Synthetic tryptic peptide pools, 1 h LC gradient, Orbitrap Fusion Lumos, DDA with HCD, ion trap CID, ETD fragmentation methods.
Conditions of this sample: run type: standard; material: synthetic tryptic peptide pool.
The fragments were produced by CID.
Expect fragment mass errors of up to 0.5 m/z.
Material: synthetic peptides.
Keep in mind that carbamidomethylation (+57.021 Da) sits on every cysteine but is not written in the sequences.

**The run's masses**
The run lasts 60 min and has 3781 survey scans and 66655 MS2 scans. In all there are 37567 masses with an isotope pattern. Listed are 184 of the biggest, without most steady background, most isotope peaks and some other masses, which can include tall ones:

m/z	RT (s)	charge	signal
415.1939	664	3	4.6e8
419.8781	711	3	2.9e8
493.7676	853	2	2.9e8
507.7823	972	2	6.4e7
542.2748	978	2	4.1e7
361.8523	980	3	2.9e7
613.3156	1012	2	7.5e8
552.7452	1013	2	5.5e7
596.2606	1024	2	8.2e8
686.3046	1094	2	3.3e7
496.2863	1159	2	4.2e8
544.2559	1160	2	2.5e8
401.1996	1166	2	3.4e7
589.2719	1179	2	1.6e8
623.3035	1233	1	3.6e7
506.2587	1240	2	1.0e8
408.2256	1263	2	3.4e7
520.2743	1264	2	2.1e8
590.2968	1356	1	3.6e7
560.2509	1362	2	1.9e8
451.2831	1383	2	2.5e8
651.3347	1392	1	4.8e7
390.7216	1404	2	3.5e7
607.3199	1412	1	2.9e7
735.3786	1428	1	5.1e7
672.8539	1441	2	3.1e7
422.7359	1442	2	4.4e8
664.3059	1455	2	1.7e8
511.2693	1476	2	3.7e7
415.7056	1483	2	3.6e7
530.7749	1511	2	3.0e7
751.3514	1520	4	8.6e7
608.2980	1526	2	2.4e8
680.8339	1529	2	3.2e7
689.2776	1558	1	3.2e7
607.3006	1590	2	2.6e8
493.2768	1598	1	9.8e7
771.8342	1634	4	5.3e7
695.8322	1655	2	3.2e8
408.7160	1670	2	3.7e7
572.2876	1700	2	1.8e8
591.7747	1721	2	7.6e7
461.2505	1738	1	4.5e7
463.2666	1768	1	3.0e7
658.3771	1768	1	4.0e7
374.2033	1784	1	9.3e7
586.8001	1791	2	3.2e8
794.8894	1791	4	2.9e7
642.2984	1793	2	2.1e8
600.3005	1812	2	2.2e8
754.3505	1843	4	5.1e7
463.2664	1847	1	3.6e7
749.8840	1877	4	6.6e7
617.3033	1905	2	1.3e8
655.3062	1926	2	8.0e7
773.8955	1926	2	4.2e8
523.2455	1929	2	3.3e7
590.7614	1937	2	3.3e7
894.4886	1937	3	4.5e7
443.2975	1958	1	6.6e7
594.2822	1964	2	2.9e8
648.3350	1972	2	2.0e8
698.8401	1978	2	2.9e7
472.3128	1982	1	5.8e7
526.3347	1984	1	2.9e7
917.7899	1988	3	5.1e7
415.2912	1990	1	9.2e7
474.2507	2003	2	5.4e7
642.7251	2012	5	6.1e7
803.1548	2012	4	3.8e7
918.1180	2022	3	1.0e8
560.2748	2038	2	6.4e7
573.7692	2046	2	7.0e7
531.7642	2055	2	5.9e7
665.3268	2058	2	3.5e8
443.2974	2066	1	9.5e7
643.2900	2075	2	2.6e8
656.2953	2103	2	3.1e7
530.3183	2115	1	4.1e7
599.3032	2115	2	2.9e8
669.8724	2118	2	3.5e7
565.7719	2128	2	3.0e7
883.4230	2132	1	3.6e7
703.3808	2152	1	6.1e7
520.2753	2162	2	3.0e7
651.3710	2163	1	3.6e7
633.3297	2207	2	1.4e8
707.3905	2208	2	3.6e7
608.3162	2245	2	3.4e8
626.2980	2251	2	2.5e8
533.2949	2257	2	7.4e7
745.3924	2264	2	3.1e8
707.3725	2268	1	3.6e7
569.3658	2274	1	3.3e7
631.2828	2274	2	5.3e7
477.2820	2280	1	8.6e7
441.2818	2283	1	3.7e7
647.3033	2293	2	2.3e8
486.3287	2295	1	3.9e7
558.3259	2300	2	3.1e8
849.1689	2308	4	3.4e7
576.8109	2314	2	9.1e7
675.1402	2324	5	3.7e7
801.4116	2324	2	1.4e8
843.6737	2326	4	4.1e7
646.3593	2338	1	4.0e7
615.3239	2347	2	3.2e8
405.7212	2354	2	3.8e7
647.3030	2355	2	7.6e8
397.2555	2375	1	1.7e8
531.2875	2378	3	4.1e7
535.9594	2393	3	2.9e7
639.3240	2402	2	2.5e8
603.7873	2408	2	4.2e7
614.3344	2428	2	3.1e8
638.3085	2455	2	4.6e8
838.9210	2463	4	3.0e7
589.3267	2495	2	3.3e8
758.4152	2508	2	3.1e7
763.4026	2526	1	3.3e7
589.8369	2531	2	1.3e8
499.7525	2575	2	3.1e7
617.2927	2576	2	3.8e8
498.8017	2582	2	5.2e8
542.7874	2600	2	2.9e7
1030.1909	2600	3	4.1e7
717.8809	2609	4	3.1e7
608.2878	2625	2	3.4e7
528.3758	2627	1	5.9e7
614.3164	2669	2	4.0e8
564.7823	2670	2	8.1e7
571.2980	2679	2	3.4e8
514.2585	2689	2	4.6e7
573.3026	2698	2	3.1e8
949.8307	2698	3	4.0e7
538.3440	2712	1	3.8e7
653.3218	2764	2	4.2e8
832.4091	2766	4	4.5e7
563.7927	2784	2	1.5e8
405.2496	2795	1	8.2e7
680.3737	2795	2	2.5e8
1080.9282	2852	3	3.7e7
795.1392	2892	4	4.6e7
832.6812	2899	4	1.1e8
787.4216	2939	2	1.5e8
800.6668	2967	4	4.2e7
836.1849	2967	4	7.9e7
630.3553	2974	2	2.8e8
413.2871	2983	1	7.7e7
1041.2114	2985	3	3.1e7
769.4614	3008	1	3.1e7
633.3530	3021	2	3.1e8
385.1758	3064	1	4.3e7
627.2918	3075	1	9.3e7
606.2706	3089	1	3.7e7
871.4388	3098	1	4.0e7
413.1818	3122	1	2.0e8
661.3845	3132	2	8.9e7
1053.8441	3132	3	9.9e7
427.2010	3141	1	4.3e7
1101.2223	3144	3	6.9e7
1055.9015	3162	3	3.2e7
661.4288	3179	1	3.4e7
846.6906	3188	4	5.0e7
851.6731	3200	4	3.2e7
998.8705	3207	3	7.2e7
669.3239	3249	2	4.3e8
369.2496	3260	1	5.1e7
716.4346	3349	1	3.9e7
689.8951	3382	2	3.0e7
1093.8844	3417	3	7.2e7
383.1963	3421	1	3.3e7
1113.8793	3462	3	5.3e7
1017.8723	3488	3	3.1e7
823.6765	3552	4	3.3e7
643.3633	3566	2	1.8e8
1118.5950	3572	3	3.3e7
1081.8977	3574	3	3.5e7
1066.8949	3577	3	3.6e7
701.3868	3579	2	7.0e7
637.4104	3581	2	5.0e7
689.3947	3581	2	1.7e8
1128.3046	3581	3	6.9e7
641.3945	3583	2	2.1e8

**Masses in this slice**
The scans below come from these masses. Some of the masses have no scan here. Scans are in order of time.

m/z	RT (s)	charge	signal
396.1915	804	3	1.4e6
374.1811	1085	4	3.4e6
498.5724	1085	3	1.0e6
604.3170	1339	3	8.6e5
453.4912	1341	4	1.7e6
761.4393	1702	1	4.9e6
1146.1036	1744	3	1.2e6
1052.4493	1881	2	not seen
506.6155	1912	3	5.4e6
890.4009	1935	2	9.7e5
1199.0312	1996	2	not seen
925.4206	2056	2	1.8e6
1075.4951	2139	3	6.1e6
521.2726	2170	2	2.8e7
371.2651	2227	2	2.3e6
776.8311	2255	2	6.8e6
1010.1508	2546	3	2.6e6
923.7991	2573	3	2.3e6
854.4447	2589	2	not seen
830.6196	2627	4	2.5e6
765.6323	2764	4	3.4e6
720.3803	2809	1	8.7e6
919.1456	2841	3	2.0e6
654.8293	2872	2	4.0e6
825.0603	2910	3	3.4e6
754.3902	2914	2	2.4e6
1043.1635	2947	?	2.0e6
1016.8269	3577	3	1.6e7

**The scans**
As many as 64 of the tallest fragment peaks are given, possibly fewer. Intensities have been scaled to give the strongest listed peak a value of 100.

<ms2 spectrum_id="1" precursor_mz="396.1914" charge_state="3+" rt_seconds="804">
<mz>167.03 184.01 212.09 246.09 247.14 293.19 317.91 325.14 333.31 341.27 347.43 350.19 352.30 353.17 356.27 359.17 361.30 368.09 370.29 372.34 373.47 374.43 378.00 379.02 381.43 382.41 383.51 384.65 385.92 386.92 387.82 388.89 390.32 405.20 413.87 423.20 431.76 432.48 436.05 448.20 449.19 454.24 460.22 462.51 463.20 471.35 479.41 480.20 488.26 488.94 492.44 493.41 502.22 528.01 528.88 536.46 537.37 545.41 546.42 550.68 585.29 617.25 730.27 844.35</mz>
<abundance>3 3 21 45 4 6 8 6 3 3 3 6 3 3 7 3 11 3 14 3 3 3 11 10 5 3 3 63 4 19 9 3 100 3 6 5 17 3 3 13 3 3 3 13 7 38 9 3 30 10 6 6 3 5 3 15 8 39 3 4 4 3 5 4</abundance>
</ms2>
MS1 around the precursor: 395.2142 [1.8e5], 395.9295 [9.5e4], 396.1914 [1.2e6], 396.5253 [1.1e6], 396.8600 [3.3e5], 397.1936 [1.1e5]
Likeliest peptide: PNIYNHSDAR
Posterior probability: 0.99
Fragment matches:
246.09: y2
448.20: y4
585.29: y5
350.19: y6(2+)
431.76: y7(2+)
545.41: y9(2+)
212.09: b2
325.14: b3
370.29: b6(2+)
471.35: b8(2+)
479.41: y8-18(2+)
536.46: y9-18(2+)
361.30: y3 or b6-18(2+)
462.51: b8-18(2+) or b8-17(2+)
488.26: b4 or y8(2+)
390.32: precursor-18(3+)
449.19: y4 iso1

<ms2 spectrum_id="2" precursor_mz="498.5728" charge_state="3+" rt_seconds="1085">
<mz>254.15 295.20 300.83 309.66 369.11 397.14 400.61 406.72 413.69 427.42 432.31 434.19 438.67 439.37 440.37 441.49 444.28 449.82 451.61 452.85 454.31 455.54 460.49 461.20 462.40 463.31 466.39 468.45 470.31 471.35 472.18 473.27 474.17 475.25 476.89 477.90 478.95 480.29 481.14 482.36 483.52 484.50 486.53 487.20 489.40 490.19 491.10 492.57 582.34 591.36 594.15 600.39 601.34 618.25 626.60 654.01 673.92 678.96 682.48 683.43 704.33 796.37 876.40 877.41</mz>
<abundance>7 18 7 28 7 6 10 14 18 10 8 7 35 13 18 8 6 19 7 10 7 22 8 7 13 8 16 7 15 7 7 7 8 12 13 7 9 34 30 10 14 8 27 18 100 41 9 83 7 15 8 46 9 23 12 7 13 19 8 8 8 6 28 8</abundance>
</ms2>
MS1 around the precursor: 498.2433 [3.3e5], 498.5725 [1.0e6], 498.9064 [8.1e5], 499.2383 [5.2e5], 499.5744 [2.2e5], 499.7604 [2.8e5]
Likeliest peptide: HSQHQPPHLHFE
Posterior probability: 0.99
Fragment matches:
295.20: y2
432.31: y3
682.48: y5
876.40: y7
438.67: y7(2+)
678.96: y11(2+)
618.25: b5
309.66: b5(2+)
406.72: b7(2+)
475.25: b8(2+)
600.39: b10(2+)
673.92: b11(2+)
472.18: b4-18
466.39: b8-18(2+)
492.57: precursor-18(3+)
877.41: y7 iso1

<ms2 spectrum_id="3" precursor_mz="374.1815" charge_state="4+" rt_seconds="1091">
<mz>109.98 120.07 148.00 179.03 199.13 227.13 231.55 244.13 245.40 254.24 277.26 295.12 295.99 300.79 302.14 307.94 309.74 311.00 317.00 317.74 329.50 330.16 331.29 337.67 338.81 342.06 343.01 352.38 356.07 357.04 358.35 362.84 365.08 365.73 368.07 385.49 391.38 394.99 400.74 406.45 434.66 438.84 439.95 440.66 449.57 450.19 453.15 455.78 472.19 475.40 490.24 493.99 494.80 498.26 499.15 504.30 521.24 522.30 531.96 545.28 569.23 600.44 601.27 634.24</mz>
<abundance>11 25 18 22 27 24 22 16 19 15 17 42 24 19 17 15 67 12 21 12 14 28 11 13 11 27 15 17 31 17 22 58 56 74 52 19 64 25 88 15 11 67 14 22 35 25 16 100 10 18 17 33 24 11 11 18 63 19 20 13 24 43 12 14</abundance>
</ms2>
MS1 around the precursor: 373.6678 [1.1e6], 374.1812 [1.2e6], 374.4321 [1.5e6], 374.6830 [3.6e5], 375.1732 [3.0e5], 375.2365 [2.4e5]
The same neutral mass as scan 2, at another charge and at about the same time. Shared peaks include scan 2's b5(2+), b8(2+), b10(2+), y2 and y7(2+).
Likeliest peptide: HSQHQPPHLHFE
Posterior probability: 0.99
Fragment matches:
148.00: y1
295.12: y2
545.28: y4
438.84: y7(2+)
490.24: b4
309.74: b5(2+)
358.35: b6(2+)
475.40: b8(2+)
531.96: b9(2+)
600.44: b10(2+)
400.74: b10(3+)
472.19: b4-18
120.07: F immonium

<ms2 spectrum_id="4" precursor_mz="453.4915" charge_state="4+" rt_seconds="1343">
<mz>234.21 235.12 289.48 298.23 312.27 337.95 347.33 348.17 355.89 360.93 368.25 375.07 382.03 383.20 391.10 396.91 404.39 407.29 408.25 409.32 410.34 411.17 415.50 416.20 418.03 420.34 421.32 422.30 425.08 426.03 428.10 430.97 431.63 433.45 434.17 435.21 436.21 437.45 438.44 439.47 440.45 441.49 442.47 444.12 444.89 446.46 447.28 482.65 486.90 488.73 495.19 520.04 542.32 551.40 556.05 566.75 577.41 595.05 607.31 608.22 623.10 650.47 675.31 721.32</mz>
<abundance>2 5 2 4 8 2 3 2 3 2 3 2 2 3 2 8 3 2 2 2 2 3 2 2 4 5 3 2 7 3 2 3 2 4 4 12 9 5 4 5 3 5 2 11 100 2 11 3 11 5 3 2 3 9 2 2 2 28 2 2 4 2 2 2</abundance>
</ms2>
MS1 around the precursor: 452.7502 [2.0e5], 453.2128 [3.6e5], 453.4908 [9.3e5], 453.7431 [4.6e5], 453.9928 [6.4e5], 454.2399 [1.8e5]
Likeliest peptide: PHIFQSEGKIGNQVEK
Posterior probability: 0.99
Fragment matches:
486.90: y9(2+)
551.40: y10(2+)
595.05: y11(2+)
396.91: y11(3+)
235.12: b2
495.19: b4
312.27: b5(2+)

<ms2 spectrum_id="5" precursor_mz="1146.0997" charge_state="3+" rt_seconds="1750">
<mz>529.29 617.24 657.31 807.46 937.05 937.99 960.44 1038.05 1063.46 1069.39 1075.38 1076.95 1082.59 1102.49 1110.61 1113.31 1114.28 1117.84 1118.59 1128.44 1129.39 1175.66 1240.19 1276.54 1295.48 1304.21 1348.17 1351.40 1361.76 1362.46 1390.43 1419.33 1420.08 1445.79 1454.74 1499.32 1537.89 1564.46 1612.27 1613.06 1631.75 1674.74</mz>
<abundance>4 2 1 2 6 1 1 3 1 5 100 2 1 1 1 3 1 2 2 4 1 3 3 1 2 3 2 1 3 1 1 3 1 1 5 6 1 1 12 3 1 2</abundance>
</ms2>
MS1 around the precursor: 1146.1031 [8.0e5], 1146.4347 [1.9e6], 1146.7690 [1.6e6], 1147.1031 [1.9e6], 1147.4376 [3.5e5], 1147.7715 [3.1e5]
Likeliest peptide: VNPECDDQEDCSDGSDEAHCECGLQPAWR
Posterior probability: 0.99
Fragment matches:
529.29: y4
937.05: y16(2+)
1038.05: y18(2+)
1175.66: y20(2+)
1240.19: y21(2+)
1304.21: y22(2+)
1361.76: y23(2+)
1419.33: y24(2+)
1499.32: y25(2+)
1612.27: y27(2+)
1075.38: y27(3+)
1113.31: y28(3+)
1454.74: b25(2+)

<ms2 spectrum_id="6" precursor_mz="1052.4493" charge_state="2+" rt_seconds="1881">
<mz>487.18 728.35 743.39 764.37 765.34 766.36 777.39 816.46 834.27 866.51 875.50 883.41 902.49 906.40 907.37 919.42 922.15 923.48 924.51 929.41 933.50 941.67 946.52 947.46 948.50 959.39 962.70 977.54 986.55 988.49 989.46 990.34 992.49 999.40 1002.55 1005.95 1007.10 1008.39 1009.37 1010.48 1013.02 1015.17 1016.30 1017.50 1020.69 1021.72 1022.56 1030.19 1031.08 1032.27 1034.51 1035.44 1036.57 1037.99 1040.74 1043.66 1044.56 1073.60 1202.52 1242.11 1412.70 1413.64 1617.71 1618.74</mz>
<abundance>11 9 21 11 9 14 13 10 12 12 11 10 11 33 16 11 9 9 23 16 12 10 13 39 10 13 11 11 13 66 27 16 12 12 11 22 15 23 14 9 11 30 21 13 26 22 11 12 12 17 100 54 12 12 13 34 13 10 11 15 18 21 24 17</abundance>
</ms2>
Likeliest peptide: VSEDTCPLNVHSYDPQGEG
Posterior probability: 0.99
Fragment matches:
487.18: y5
1202.52: y11
1412.70: y13
959.39: y17(2+)
902.49: b8
1617.71: b14
834.27: y8-18
999.40: b9-17
988.49: a9
1043.66: precursor-18(2+)
1618.74: b14 iso1

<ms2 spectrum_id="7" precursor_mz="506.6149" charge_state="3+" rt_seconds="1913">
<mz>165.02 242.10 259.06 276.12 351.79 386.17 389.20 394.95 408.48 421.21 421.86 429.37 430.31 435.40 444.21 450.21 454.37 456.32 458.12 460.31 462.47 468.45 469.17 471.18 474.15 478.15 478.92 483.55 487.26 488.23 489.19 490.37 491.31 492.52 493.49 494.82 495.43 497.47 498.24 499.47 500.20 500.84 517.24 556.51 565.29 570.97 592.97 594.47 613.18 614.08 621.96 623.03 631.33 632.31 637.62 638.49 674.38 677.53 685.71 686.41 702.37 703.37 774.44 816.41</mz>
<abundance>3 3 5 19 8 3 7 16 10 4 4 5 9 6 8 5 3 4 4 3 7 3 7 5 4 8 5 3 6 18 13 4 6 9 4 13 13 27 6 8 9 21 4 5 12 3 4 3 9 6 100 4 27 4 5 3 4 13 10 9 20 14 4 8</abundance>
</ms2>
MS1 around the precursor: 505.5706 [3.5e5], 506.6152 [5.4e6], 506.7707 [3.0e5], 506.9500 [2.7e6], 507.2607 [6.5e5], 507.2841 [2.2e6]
Likeliest peptide: FQIKGEIANQLEK
Posterior probability: 0.99
Fragment matches:
631.33: y5
702.37: y6
351.79: y6(2+)
816.41: b7
444.21: b8(2+)
276.12: y2 or b2
408.48: y7(2+) or b7(2+)
500.20: b4-17 or y4-17
565.29: y10(2+) or b10(2+)
621.96: y11(2+) or b11(2+)
677.53: b12-18(2+) or y12-17(2+)
500.84: precursor-18(3+)
632.31: y5 iso1

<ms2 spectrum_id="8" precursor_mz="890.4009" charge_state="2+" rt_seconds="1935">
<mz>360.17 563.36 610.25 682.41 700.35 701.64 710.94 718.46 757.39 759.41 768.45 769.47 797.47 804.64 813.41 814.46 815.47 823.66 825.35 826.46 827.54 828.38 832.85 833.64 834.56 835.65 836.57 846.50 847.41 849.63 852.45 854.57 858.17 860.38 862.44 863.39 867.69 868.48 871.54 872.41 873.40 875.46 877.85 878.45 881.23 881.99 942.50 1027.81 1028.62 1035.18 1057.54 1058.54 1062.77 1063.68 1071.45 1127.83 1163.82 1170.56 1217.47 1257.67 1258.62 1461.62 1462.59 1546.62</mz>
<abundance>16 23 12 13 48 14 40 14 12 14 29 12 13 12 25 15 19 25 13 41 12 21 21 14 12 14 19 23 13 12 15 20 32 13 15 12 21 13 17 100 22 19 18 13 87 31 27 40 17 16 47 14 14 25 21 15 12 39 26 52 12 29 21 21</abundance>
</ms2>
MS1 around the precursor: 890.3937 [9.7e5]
Likeliest peptide: DEDYSLDEIHTEVSK
Posterior probability: 0.99
Fragment matches:
563.36: y5
700.35: y6
813.41: y7
942.50: y8
1057.54: y9
1170.56: y10
1257.67: y11
710.94: y12(2+)
768.45: y13(2+)
832.85: y14(2+)
360.17: b3
610.25: b5
1217.47: b10
1546.62: b13
881.23: precursor-18(2+)
814.46: y7 iso1
1058.54: y9 iso1
1258.62: y11 iso1

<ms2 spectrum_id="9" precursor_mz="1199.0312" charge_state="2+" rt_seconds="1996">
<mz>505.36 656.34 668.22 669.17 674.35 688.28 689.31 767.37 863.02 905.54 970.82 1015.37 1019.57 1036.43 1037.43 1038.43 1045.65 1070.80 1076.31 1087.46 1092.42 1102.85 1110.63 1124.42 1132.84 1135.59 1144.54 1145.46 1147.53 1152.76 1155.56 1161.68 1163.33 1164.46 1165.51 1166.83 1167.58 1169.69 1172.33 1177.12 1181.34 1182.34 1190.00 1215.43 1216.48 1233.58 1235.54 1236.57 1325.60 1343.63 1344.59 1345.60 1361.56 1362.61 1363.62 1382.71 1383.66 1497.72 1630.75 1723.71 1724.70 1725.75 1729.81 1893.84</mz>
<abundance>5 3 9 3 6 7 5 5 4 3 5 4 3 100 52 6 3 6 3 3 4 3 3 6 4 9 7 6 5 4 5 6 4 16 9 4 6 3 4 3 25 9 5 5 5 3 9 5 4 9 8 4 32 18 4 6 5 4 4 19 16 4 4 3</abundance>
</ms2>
Likeliest peptide: EQISSEPEDFAQPGDVYSQRD
Posterior probability: 0.99
Fragment matches:
668.22: y5
767.37: y6
1036.43: y9
1164.46: y10
1235.54: y11
1382.71: y12
1723.71: y15
674.35: b6
1015.37: b9
1233.58: b11
1361.56: b12
1630.75: b15
1729.81: b16
1147.53: y10-17
656.34: b6-18
1144.54: b10-18
1215.43: b11-18
1343.63: b12-18
1190.00: precursor-18(2+)
669.17: y5 iso1
1037.43: y9 iso1
1165.51: y10 iso1
1236.57: y11 iso1
1344.59: b12-18 iso1
1362.61: b12 iso1
1383.66: y12 iso1
1724.70: y15 iso1

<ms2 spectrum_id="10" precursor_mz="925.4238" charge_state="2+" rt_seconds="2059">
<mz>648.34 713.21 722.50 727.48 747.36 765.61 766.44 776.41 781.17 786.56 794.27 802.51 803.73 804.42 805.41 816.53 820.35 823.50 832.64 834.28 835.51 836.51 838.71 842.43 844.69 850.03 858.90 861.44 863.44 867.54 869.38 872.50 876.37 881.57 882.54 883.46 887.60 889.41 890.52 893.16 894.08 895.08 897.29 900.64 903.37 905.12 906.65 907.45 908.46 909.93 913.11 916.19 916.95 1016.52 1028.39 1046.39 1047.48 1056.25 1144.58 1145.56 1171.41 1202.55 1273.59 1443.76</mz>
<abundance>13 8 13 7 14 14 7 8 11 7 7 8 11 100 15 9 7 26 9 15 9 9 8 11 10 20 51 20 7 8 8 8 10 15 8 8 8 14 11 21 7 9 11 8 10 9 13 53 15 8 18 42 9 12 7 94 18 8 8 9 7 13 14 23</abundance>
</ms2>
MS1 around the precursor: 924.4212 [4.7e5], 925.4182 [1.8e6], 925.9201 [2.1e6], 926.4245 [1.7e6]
Likeliest peptide: WPHGAVGVPDQEGISDAD
Posterior probability: 0.99
Fragment matches:
834.28: y8
1046.39: y10
1145.56: y11
1202.55: y12
832.64: y17(2+)
648.34: b6
804.42: b8
1016.52: b10
1144.58: b11
1273.59: b12
1443.76: b14
858.90: b17(2+)
1028.39: y10-18
786.56: b8-18
883.46: b9-18
776.41: a8
823.50: b16(2+) or y17-18(2+)
916.19: precursor-18(2+)
805.41: b8 iso1
1047.48: y10 iso1

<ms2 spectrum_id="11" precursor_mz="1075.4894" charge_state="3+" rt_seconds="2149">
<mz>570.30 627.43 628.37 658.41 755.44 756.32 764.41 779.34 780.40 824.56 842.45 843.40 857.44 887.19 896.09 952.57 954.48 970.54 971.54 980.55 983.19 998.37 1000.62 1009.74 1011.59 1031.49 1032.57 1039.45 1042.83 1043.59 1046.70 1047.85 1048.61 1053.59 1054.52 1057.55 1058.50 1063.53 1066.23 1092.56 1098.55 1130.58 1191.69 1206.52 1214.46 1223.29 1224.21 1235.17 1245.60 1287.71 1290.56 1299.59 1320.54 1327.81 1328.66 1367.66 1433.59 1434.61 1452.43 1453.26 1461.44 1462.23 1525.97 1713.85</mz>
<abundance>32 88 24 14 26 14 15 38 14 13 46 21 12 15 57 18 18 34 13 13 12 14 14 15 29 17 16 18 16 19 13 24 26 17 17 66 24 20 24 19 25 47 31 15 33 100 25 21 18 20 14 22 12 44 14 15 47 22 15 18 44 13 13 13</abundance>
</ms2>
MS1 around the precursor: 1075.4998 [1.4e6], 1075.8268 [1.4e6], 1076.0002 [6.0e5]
Likeliest peptide: TIFQCEPSENNLGSENSAFQQSQGPAVQR with an M+1 precursor
Posterior probability: 0.65
Alternative assignments: TIFQCEPSENNLGSEN[Deamidated]SAFQQSQGPAVQR (0.10); none of these (0.25)
A deamidated peptide is hard to tell from a heavier isotope of the unmodified one.
Fragment matches (best match):
570.30: y5
627.43: y6
755.44: y7
842.45: y8
970.54: y9
1098.55: y10
1245.60: y11
896.09: y17(2+)
952.57: y18(2+)
1009.74: y19(2+)
1223.29: y23(2+)
1287.71: y24(2+)
1367.66: y25(2+)
779.34: b6
1092.56: b9
1206.52: b10
1320.54: b11
1433.59: b12
954.48: b17(2+)
1063.53: b19(2+)
1191.69: b21(2+)
1235.17: b22(2+)
1327.81: b24(2+)
1461.44: b27(2+)
1000.62: y19-18(2+)
1057.55: y20-18(2+)
1054.52: b19-18(2+)
628.37: y6 iso1
756.32: y7 iso1
780.40: b6 iso1
843.40: y8 iso1
971.54: y9 iso1
1434.61: b12 iso1

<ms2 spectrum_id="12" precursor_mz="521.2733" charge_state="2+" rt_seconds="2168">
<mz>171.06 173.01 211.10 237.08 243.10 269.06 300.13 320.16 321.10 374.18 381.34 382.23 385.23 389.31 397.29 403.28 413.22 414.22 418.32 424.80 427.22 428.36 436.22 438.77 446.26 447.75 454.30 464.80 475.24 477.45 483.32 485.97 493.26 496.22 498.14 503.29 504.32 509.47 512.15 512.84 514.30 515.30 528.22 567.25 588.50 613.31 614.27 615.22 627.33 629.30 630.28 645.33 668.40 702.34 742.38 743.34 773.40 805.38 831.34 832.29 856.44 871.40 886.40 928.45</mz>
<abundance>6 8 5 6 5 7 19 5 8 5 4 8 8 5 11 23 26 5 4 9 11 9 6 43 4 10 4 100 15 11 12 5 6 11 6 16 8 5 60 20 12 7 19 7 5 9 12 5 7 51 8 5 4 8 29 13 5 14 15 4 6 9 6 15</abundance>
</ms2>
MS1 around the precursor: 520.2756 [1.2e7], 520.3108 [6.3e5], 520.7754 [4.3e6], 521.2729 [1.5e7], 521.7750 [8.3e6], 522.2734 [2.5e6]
Likeliest peptide: LGELTMQLH
Posterior probability: 0.99
Fragment matches:
269.06: y2
397.29: y3
528.22: y4
629.30: y5
742.38: y6
871.40: y7
436.22: y7(2+)
928.45: y8
464.80: y8(2+)
171.06: b2
300.13: b3
413.22: b4
514.30: b5
645.33: b6
773.40: b7
886.40: b8
427.22: y7-18(2+)
496.22: b5-18
627.33: b6-18
385.23: a4
512.15: precursor-18(2+)
414.22: b4 iso1
630.28: y5 iso1
743.34: y6 iso1

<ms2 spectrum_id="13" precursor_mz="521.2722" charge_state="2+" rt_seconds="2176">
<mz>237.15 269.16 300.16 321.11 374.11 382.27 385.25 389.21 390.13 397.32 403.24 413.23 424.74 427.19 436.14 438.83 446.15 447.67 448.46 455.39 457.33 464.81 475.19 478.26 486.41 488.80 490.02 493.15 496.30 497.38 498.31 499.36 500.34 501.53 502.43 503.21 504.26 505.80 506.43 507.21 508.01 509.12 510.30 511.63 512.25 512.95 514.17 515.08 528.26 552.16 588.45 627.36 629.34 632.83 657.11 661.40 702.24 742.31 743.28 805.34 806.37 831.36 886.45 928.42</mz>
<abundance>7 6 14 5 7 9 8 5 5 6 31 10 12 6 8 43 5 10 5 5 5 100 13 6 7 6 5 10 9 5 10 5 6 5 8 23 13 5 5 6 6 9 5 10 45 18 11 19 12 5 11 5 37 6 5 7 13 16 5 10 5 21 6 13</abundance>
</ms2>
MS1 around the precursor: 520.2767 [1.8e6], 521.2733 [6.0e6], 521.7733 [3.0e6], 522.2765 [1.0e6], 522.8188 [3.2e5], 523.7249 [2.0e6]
The same precursor as scan 12 and at about the same time. The peaks in common include that scan's b8, y2, y3, y4, y5, y6, y8 and y8(2+).
Likeliest peptide: LGELTMQLH
Posterior probability: 0.99
Fragment matches:
269.16: y2
397.32: y3
528.26: y4
629.34: y5
742.31: y6
928.42: y8
464.81: y8(2+)
300.16: b3
413.23: b4
886.45: b8
496.30: b5-18
627.36: b6-18
385.25: a4
512.25: precursor-18(2+)
743.28: y6 iso1

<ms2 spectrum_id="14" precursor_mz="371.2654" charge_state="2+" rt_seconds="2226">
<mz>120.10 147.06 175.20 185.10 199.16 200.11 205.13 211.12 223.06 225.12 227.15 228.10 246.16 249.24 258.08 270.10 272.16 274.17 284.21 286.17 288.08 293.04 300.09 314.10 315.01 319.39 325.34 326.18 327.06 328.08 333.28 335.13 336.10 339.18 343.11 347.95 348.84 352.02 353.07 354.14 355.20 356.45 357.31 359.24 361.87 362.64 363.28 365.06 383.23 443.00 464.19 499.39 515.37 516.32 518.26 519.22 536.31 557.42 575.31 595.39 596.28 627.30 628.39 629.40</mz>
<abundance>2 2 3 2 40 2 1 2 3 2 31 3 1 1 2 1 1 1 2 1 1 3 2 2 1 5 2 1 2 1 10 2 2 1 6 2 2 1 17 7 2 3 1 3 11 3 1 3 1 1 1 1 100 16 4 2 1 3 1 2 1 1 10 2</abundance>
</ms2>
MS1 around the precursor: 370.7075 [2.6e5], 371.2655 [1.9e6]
Likeliest peptide: LLGVLVK
Posterior probability: 0.99
Fragment matches:
359.24: y3
515.37: y5
628.39: y6
227.15: b2
284.21: b3
595.39: b6
199.16: a2
516.32: y5 iso1
629.40: y6 iso1

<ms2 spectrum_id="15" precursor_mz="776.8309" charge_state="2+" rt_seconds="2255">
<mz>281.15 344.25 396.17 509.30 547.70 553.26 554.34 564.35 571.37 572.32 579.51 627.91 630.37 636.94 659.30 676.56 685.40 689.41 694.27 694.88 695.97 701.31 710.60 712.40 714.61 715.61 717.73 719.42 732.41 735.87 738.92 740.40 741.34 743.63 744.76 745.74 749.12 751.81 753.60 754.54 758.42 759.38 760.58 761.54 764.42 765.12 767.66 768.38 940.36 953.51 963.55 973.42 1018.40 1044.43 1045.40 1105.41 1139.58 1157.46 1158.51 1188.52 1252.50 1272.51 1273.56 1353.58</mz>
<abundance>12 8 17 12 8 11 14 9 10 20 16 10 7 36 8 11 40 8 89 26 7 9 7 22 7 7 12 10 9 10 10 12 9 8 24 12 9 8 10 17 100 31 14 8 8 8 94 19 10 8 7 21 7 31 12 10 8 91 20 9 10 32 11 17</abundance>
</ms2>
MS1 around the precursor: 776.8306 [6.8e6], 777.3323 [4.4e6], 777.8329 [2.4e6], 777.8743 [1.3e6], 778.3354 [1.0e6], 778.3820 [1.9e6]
Likeliest peptide: AQTFSGHEDALDDF
Posterior probability: 0.99
Fragment matches:
281.15: y2
396.17: y3
509.30: y4
1018.40: y9
1105.41: y10
553.26: y10(2+)
1252.50: y11
1353.58: y12
973.42: b9
1044.43: b10
1157.46: b11
579.51: b11(2+)
1272.51: b12
636.94: b12(2+)
694.27: b13(2+)
732.41: y13-18(2+)
712.40: b7-17
1139.58: b11-18
564.35: a6
701.31: a7
767.66: precursor-18(2+)
1045.40: b10 iso1
1158.51: b11 iso1
1273.56: b12 iso1

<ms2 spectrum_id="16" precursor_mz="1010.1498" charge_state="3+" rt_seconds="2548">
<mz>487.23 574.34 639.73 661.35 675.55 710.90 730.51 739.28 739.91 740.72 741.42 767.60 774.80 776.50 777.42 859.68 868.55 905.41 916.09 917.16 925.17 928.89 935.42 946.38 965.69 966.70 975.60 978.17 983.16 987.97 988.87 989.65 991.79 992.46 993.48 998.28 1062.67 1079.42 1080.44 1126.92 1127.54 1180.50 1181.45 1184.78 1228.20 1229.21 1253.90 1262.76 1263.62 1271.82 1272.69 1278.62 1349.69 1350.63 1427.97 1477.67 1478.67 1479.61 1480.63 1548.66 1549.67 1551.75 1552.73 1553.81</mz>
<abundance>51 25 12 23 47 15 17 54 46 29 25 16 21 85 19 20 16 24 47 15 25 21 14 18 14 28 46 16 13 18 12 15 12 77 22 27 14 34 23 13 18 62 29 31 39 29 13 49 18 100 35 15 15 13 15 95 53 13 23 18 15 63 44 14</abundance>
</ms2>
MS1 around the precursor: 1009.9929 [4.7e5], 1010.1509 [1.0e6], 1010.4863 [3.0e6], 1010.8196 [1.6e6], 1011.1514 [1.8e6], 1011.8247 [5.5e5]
Likeliest peptide: PLESLSLHGCLAAMAPSITSSEDSSPSQR
Posterior probability: 0.99
Fragment matches:
487.23: y4
574.34: y5
661.35: y6
905.41: y8
992.46: y9
1079.42: y10
1180.50: y11
1477.67: y14
739.28: y14(2+)
1548.66: y15
774.80: y15(2+)
1278.62: b12
639.73: b12(2+)
1349.69: b13
675.55: b13(2+)
1480.63: b14
1551.75: b15
868.55: b17(2+)
925.17: b18(2+)
975.60: b19(2+)
1062.67: b21(2+)
1127.54: b22(2+)
1184.78: b23(2+)
1228.20: b24(2+)
1271.82: b25(2+)
1427.97: b28(2+)
730.51: y14-18(2+)
767.60: b15-18(2+)
916.09: b18-18(2+)
966.70: b19-18(2+)
1262.76: b25-18(2+)
776.50: b15(2+) or y7
993.48: y9 iso1
1080.44: y10 iso1
1181.45: y11 iso1
1350.63: b13 iso1
1478.67: y14 iso1
1549.67: y15 iso1
1552.73: b15 iso1

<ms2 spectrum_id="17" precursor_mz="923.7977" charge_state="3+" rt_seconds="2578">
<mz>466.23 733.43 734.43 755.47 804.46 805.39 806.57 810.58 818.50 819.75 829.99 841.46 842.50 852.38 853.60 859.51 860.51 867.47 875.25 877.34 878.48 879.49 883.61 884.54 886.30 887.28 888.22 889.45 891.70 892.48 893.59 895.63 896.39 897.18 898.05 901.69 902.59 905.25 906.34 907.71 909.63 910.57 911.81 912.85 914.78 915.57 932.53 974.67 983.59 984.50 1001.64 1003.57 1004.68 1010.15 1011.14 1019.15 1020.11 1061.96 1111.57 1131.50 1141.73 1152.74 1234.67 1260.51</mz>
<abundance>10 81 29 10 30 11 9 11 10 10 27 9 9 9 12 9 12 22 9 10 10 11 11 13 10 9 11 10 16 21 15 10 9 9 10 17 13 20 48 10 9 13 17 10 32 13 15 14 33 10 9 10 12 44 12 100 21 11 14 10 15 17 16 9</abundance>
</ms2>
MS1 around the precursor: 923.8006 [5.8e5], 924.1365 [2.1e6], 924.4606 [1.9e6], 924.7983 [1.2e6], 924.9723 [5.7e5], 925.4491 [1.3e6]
Likeliest peptide: GFLQLHGVDGSPGMLEQAQAPGLYQR
Posterior probability: 0.90
Fragment matches:
466.23: y3
733.43: y6
804.46: y7
932.53: y8
1003.57: y9
1131.50: y10
1260.51: y11
829.99: y15(2+)
852.38: b8
1111.57: b11
755.47: b15(2+)
983.59: b19(2+)
1019.15: b20(2+)
1152.74: b23(2+)
1010.15: b20-18(2+)
734.43: y6 iso1
805.39: y7 iso1

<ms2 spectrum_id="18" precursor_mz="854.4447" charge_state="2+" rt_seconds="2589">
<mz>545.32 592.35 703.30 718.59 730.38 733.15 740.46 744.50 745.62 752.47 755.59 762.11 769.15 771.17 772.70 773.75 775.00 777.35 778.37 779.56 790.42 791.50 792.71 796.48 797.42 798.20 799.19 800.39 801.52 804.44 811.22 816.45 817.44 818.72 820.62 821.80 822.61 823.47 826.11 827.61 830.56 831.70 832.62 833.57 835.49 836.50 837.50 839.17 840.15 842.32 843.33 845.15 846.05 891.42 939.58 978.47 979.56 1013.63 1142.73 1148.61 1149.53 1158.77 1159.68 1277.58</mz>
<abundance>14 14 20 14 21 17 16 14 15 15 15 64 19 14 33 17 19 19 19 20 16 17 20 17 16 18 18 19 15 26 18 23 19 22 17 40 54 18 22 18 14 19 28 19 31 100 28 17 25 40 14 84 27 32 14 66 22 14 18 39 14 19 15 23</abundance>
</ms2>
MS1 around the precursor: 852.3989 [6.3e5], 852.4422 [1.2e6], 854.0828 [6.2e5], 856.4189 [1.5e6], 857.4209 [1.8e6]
Likeliest peptide: GLFIEGLSSTDAEQLK
Posterior probability: 0.99
Fragment matches:
703.30: y6
804.44: y7
891.42: y8
978.47: y9
1148.61: y11
1277.58: y12
826.11: y15(2+)
730.38: b7
845.15: precursor-18(2+)
979.56: y9 iso1
1149.53: y11 iso1

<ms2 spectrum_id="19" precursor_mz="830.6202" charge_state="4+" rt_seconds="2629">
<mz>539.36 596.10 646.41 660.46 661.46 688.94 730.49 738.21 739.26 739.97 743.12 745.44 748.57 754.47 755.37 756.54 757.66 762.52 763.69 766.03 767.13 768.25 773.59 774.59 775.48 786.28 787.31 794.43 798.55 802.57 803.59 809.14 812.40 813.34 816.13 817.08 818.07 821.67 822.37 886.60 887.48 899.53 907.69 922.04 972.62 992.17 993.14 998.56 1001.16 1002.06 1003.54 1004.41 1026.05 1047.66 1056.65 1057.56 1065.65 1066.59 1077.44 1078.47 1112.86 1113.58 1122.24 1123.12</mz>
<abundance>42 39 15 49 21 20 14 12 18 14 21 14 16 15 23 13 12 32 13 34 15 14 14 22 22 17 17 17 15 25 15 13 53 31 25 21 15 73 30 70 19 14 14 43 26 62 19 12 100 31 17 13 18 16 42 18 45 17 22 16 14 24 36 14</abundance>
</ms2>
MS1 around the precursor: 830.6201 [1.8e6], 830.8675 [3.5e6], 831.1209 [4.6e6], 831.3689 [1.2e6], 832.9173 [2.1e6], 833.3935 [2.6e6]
Likeliest peptide: FYFHCPPQLEGTATFGNHSSGDFDDGFLR
Posterior probability: 0.90
Fragment matches:
762.52: y14(2+)
886.60: y16(2+)
922.04: y17(2+)
972.62: y18(2+)
1001.16: y19(2+)
1065.65: y20(2+)
1122.24: y21(2+)
755.37: b5
1077.44: b8
539.36: b8(2+)
596.10: b9(2+)
660.46: b10(2+)
688.94: b11(2+)
756.54: b5 iso1
1078.47: b8 iso1

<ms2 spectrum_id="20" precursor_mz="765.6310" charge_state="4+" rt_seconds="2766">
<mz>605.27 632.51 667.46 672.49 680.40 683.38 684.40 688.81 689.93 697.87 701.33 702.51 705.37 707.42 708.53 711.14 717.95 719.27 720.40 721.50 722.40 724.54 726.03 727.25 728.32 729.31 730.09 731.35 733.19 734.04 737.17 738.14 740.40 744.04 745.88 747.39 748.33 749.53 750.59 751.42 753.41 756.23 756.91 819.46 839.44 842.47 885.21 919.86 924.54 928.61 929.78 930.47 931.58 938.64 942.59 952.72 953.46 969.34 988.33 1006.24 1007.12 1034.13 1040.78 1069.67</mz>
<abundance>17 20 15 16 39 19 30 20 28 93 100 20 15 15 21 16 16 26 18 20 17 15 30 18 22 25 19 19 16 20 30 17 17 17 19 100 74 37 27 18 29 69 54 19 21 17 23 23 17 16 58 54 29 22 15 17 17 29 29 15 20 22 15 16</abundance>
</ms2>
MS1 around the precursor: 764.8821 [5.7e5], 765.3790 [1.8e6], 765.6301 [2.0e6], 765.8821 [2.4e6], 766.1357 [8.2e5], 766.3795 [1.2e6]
Likeliest peptide: PGLFEIHQGNFQEWITDTQNVAHLHK
Posterior probability: 0.99
Fragment matches:
605.27: y5
1069.67: y18(2+)
756.23: y19(3+)
842.47: b14(2+)
1007.12: b17(2+)

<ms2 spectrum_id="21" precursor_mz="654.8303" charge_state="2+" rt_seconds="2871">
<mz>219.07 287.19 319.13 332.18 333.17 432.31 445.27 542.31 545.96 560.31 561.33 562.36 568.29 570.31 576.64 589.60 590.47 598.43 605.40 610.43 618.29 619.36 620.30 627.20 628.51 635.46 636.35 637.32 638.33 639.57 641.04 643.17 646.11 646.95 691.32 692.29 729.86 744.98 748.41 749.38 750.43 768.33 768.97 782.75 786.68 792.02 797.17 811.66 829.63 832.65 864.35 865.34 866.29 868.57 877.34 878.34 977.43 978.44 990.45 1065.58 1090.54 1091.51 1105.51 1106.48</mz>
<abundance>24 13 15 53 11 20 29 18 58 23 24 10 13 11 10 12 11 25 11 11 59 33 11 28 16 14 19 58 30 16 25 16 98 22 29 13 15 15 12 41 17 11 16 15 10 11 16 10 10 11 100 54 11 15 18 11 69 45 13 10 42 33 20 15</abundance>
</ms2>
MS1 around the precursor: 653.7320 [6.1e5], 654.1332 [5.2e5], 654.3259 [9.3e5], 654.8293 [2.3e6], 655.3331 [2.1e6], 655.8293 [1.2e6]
Likeliest peptide: AFLLDMGELDGK
Posterior probability: 0.99
Fragment matches:
319.13: y3
432.31: y4
561.33: y5
618.29: y6
749.38: y7
864.35: y8
977.43: y9
1090.54: y10
545.96: y10(2+)
219.07: b2
332.18: b3
445.27: b4
560.31: b5
691.32: b6
748.41: b7
877.34: b8
990.45: b9
1105.51: b10
542.31: b5-18
646.11: precursor-18(2+)
562.36: y5 iso1
692.29: b6 iso1
750.43: y7 iso1
865.34: y8 iso1
878.34: b8 iso1
978.44: y9 iso1
1091.51: y10 iso1
1106.48: b10 iso1

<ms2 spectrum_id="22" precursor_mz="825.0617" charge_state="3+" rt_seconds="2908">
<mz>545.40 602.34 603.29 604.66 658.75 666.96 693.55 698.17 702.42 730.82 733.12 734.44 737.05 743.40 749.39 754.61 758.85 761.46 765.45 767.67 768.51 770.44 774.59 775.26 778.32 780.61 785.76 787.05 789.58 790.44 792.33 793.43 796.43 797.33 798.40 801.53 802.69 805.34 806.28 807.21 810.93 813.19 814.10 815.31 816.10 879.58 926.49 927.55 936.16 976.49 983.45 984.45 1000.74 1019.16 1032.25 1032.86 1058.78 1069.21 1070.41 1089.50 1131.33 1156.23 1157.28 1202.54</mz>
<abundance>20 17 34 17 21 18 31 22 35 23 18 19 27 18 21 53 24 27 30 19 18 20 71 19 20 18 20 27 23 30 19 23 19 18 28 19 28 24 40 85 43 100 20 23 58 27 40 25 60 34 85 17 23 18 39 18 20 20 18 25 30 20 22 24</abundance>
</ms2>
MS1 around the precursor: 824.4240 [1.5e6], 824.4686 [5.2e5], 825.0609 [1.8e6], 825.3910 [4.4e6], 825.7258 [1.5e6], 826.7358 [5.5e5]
Likeliest peptide: HSFFDDNILLNSSGPLIEHSSGS
Posterior probability: 0.99
Fragment matches:
603.29: y6
926.49: y9
983.45: y10
806.28: y16(2+)
976.49: b8
1089.50: b9
545.40: b9(2+)
1202.54: b10
702.42: b12(2+)
774.59: b14(2+)
879.58: b16(2+)
936.16: b17(2+)
1000.74: b18(2+)
1069.21: b19(2+)
1156.23: b21(2+)
790.44: b22(3+)
749.39: b6 or y15(2+)
927.55: y9 iso1
984.45: y10 iso1

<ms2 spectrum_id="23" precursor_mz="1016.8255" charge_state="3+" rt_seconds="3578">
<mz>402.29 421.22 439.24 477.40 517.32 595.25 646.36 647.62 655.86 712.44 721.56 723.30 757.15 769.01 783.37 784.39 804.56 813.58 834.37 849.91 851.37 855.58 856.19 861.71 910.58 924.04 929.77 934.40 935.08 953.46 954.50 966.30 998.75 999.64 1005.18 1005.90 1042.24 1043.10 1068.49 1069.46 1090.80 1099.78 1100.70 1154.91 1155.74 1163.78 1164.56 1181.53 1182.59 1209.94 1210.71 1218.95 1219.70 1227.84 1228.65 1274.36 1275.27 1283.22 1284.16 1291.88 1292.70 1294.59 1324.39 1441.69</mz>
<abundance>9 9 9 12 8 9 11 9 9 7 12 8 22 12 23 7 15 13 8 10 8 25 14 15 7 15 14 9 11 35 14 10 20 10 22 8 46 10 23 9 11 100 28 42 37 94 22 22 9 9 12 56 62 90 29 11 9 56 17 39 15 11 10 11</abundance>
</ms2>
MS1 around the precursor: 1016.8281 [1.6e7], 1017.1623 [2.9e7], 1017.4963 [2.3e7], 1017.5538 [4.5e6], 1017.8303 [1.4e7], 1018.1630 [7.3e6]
Likeliest peptide: FDGFQQQDSQELLAFLLDGLHEDLNR
Posterior probability: 0.99
Fragment matches:
402.29: y3
517.32: y4
646.36: y5
783.37: y6
953.46: y8
477.40: y8(2+)
1068.49: y9
1294.59: y11
1441.69: y12
721.56: y12(2+)
757.15: y13(2+)
813.58: y14(2+)
998.75: y17(2+)
1042.24: y18(2+)
1099.78: y19(2+)
1163.78: y20(2+)
1227.84: y21(2+)
1291.88: y22(2+)
910.58: y23(3+)
929.77: y24(3+)
595.25: b5
723.30: b6
851.37: b7
966.30: b8
769.01: b13(2+)
1324.39: b23(2+)
834.37: b7-17
439.24: a4
804.56: b14(2+) or y14-18(2+)
934.40: b16(2+) or y16(2+)
1181.53: y10 or b10
784.39: y6 iso1
954.50: y8 iso1
1069.46: y9 iso1

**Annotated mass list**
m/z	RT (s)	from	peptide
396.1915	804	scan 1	PNIYNHSDAR
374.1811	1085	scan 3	HSQHQPPHLHFE
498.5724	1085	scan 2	HSQHQPPHLHFE
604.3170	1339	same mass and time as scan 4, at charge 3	PHIFQSEGKIGNQVEK
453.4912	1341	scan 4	PHIFQSEGKIGNQVEK
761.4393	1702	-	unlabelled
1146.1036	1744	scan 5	VNPECDDQEDCSDGSDEAHCECGLQPAWR
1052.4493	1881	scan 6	VSEDTCPLNVHSYDPQGEG
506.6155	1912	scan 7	FQIKGEIANQLEK
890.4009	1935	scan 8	DEDYSLDEIHTEVSK
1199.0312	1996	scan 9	EQISSEPEDFAQPGDVYSQRD
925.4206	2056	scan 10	WPHGAVGVPDQEGISDAD
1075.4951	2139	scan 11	TIFQCEPSENNLGSENSAFQQSQGPAVQR with an M+1 precursor (uncertain)
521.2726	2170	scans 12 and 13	LGELTMQLH
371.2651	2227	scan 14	LLGVLVK
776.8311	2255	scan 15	AQTFSGHEDALDDF
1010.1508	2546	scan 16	PLESLSLHGCLAAMAPSITSSEDSSPSQR
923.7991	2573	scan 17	GFLQLHGVDGSPGMLEQAQAPGLYQR
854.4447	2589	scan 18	GLFIEGLSSTDAEQLK
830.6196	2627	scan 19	FYFHCPPQLEGTATFGNHSSGDFDDGFLR
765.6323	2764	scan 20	PGLFEIHQGNFQEWITDTQNVAHLHK
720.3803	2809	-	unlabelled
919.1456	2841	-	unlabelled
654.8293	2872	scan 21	AFLLDMGELDGK
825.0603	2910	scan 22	HSFFDDNILLNSSGPLIEHSSGS
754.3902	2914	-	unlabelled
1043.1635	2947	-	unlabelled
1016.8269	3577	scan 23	FDGFQQQDSQELLAFLLDGLHEDLNR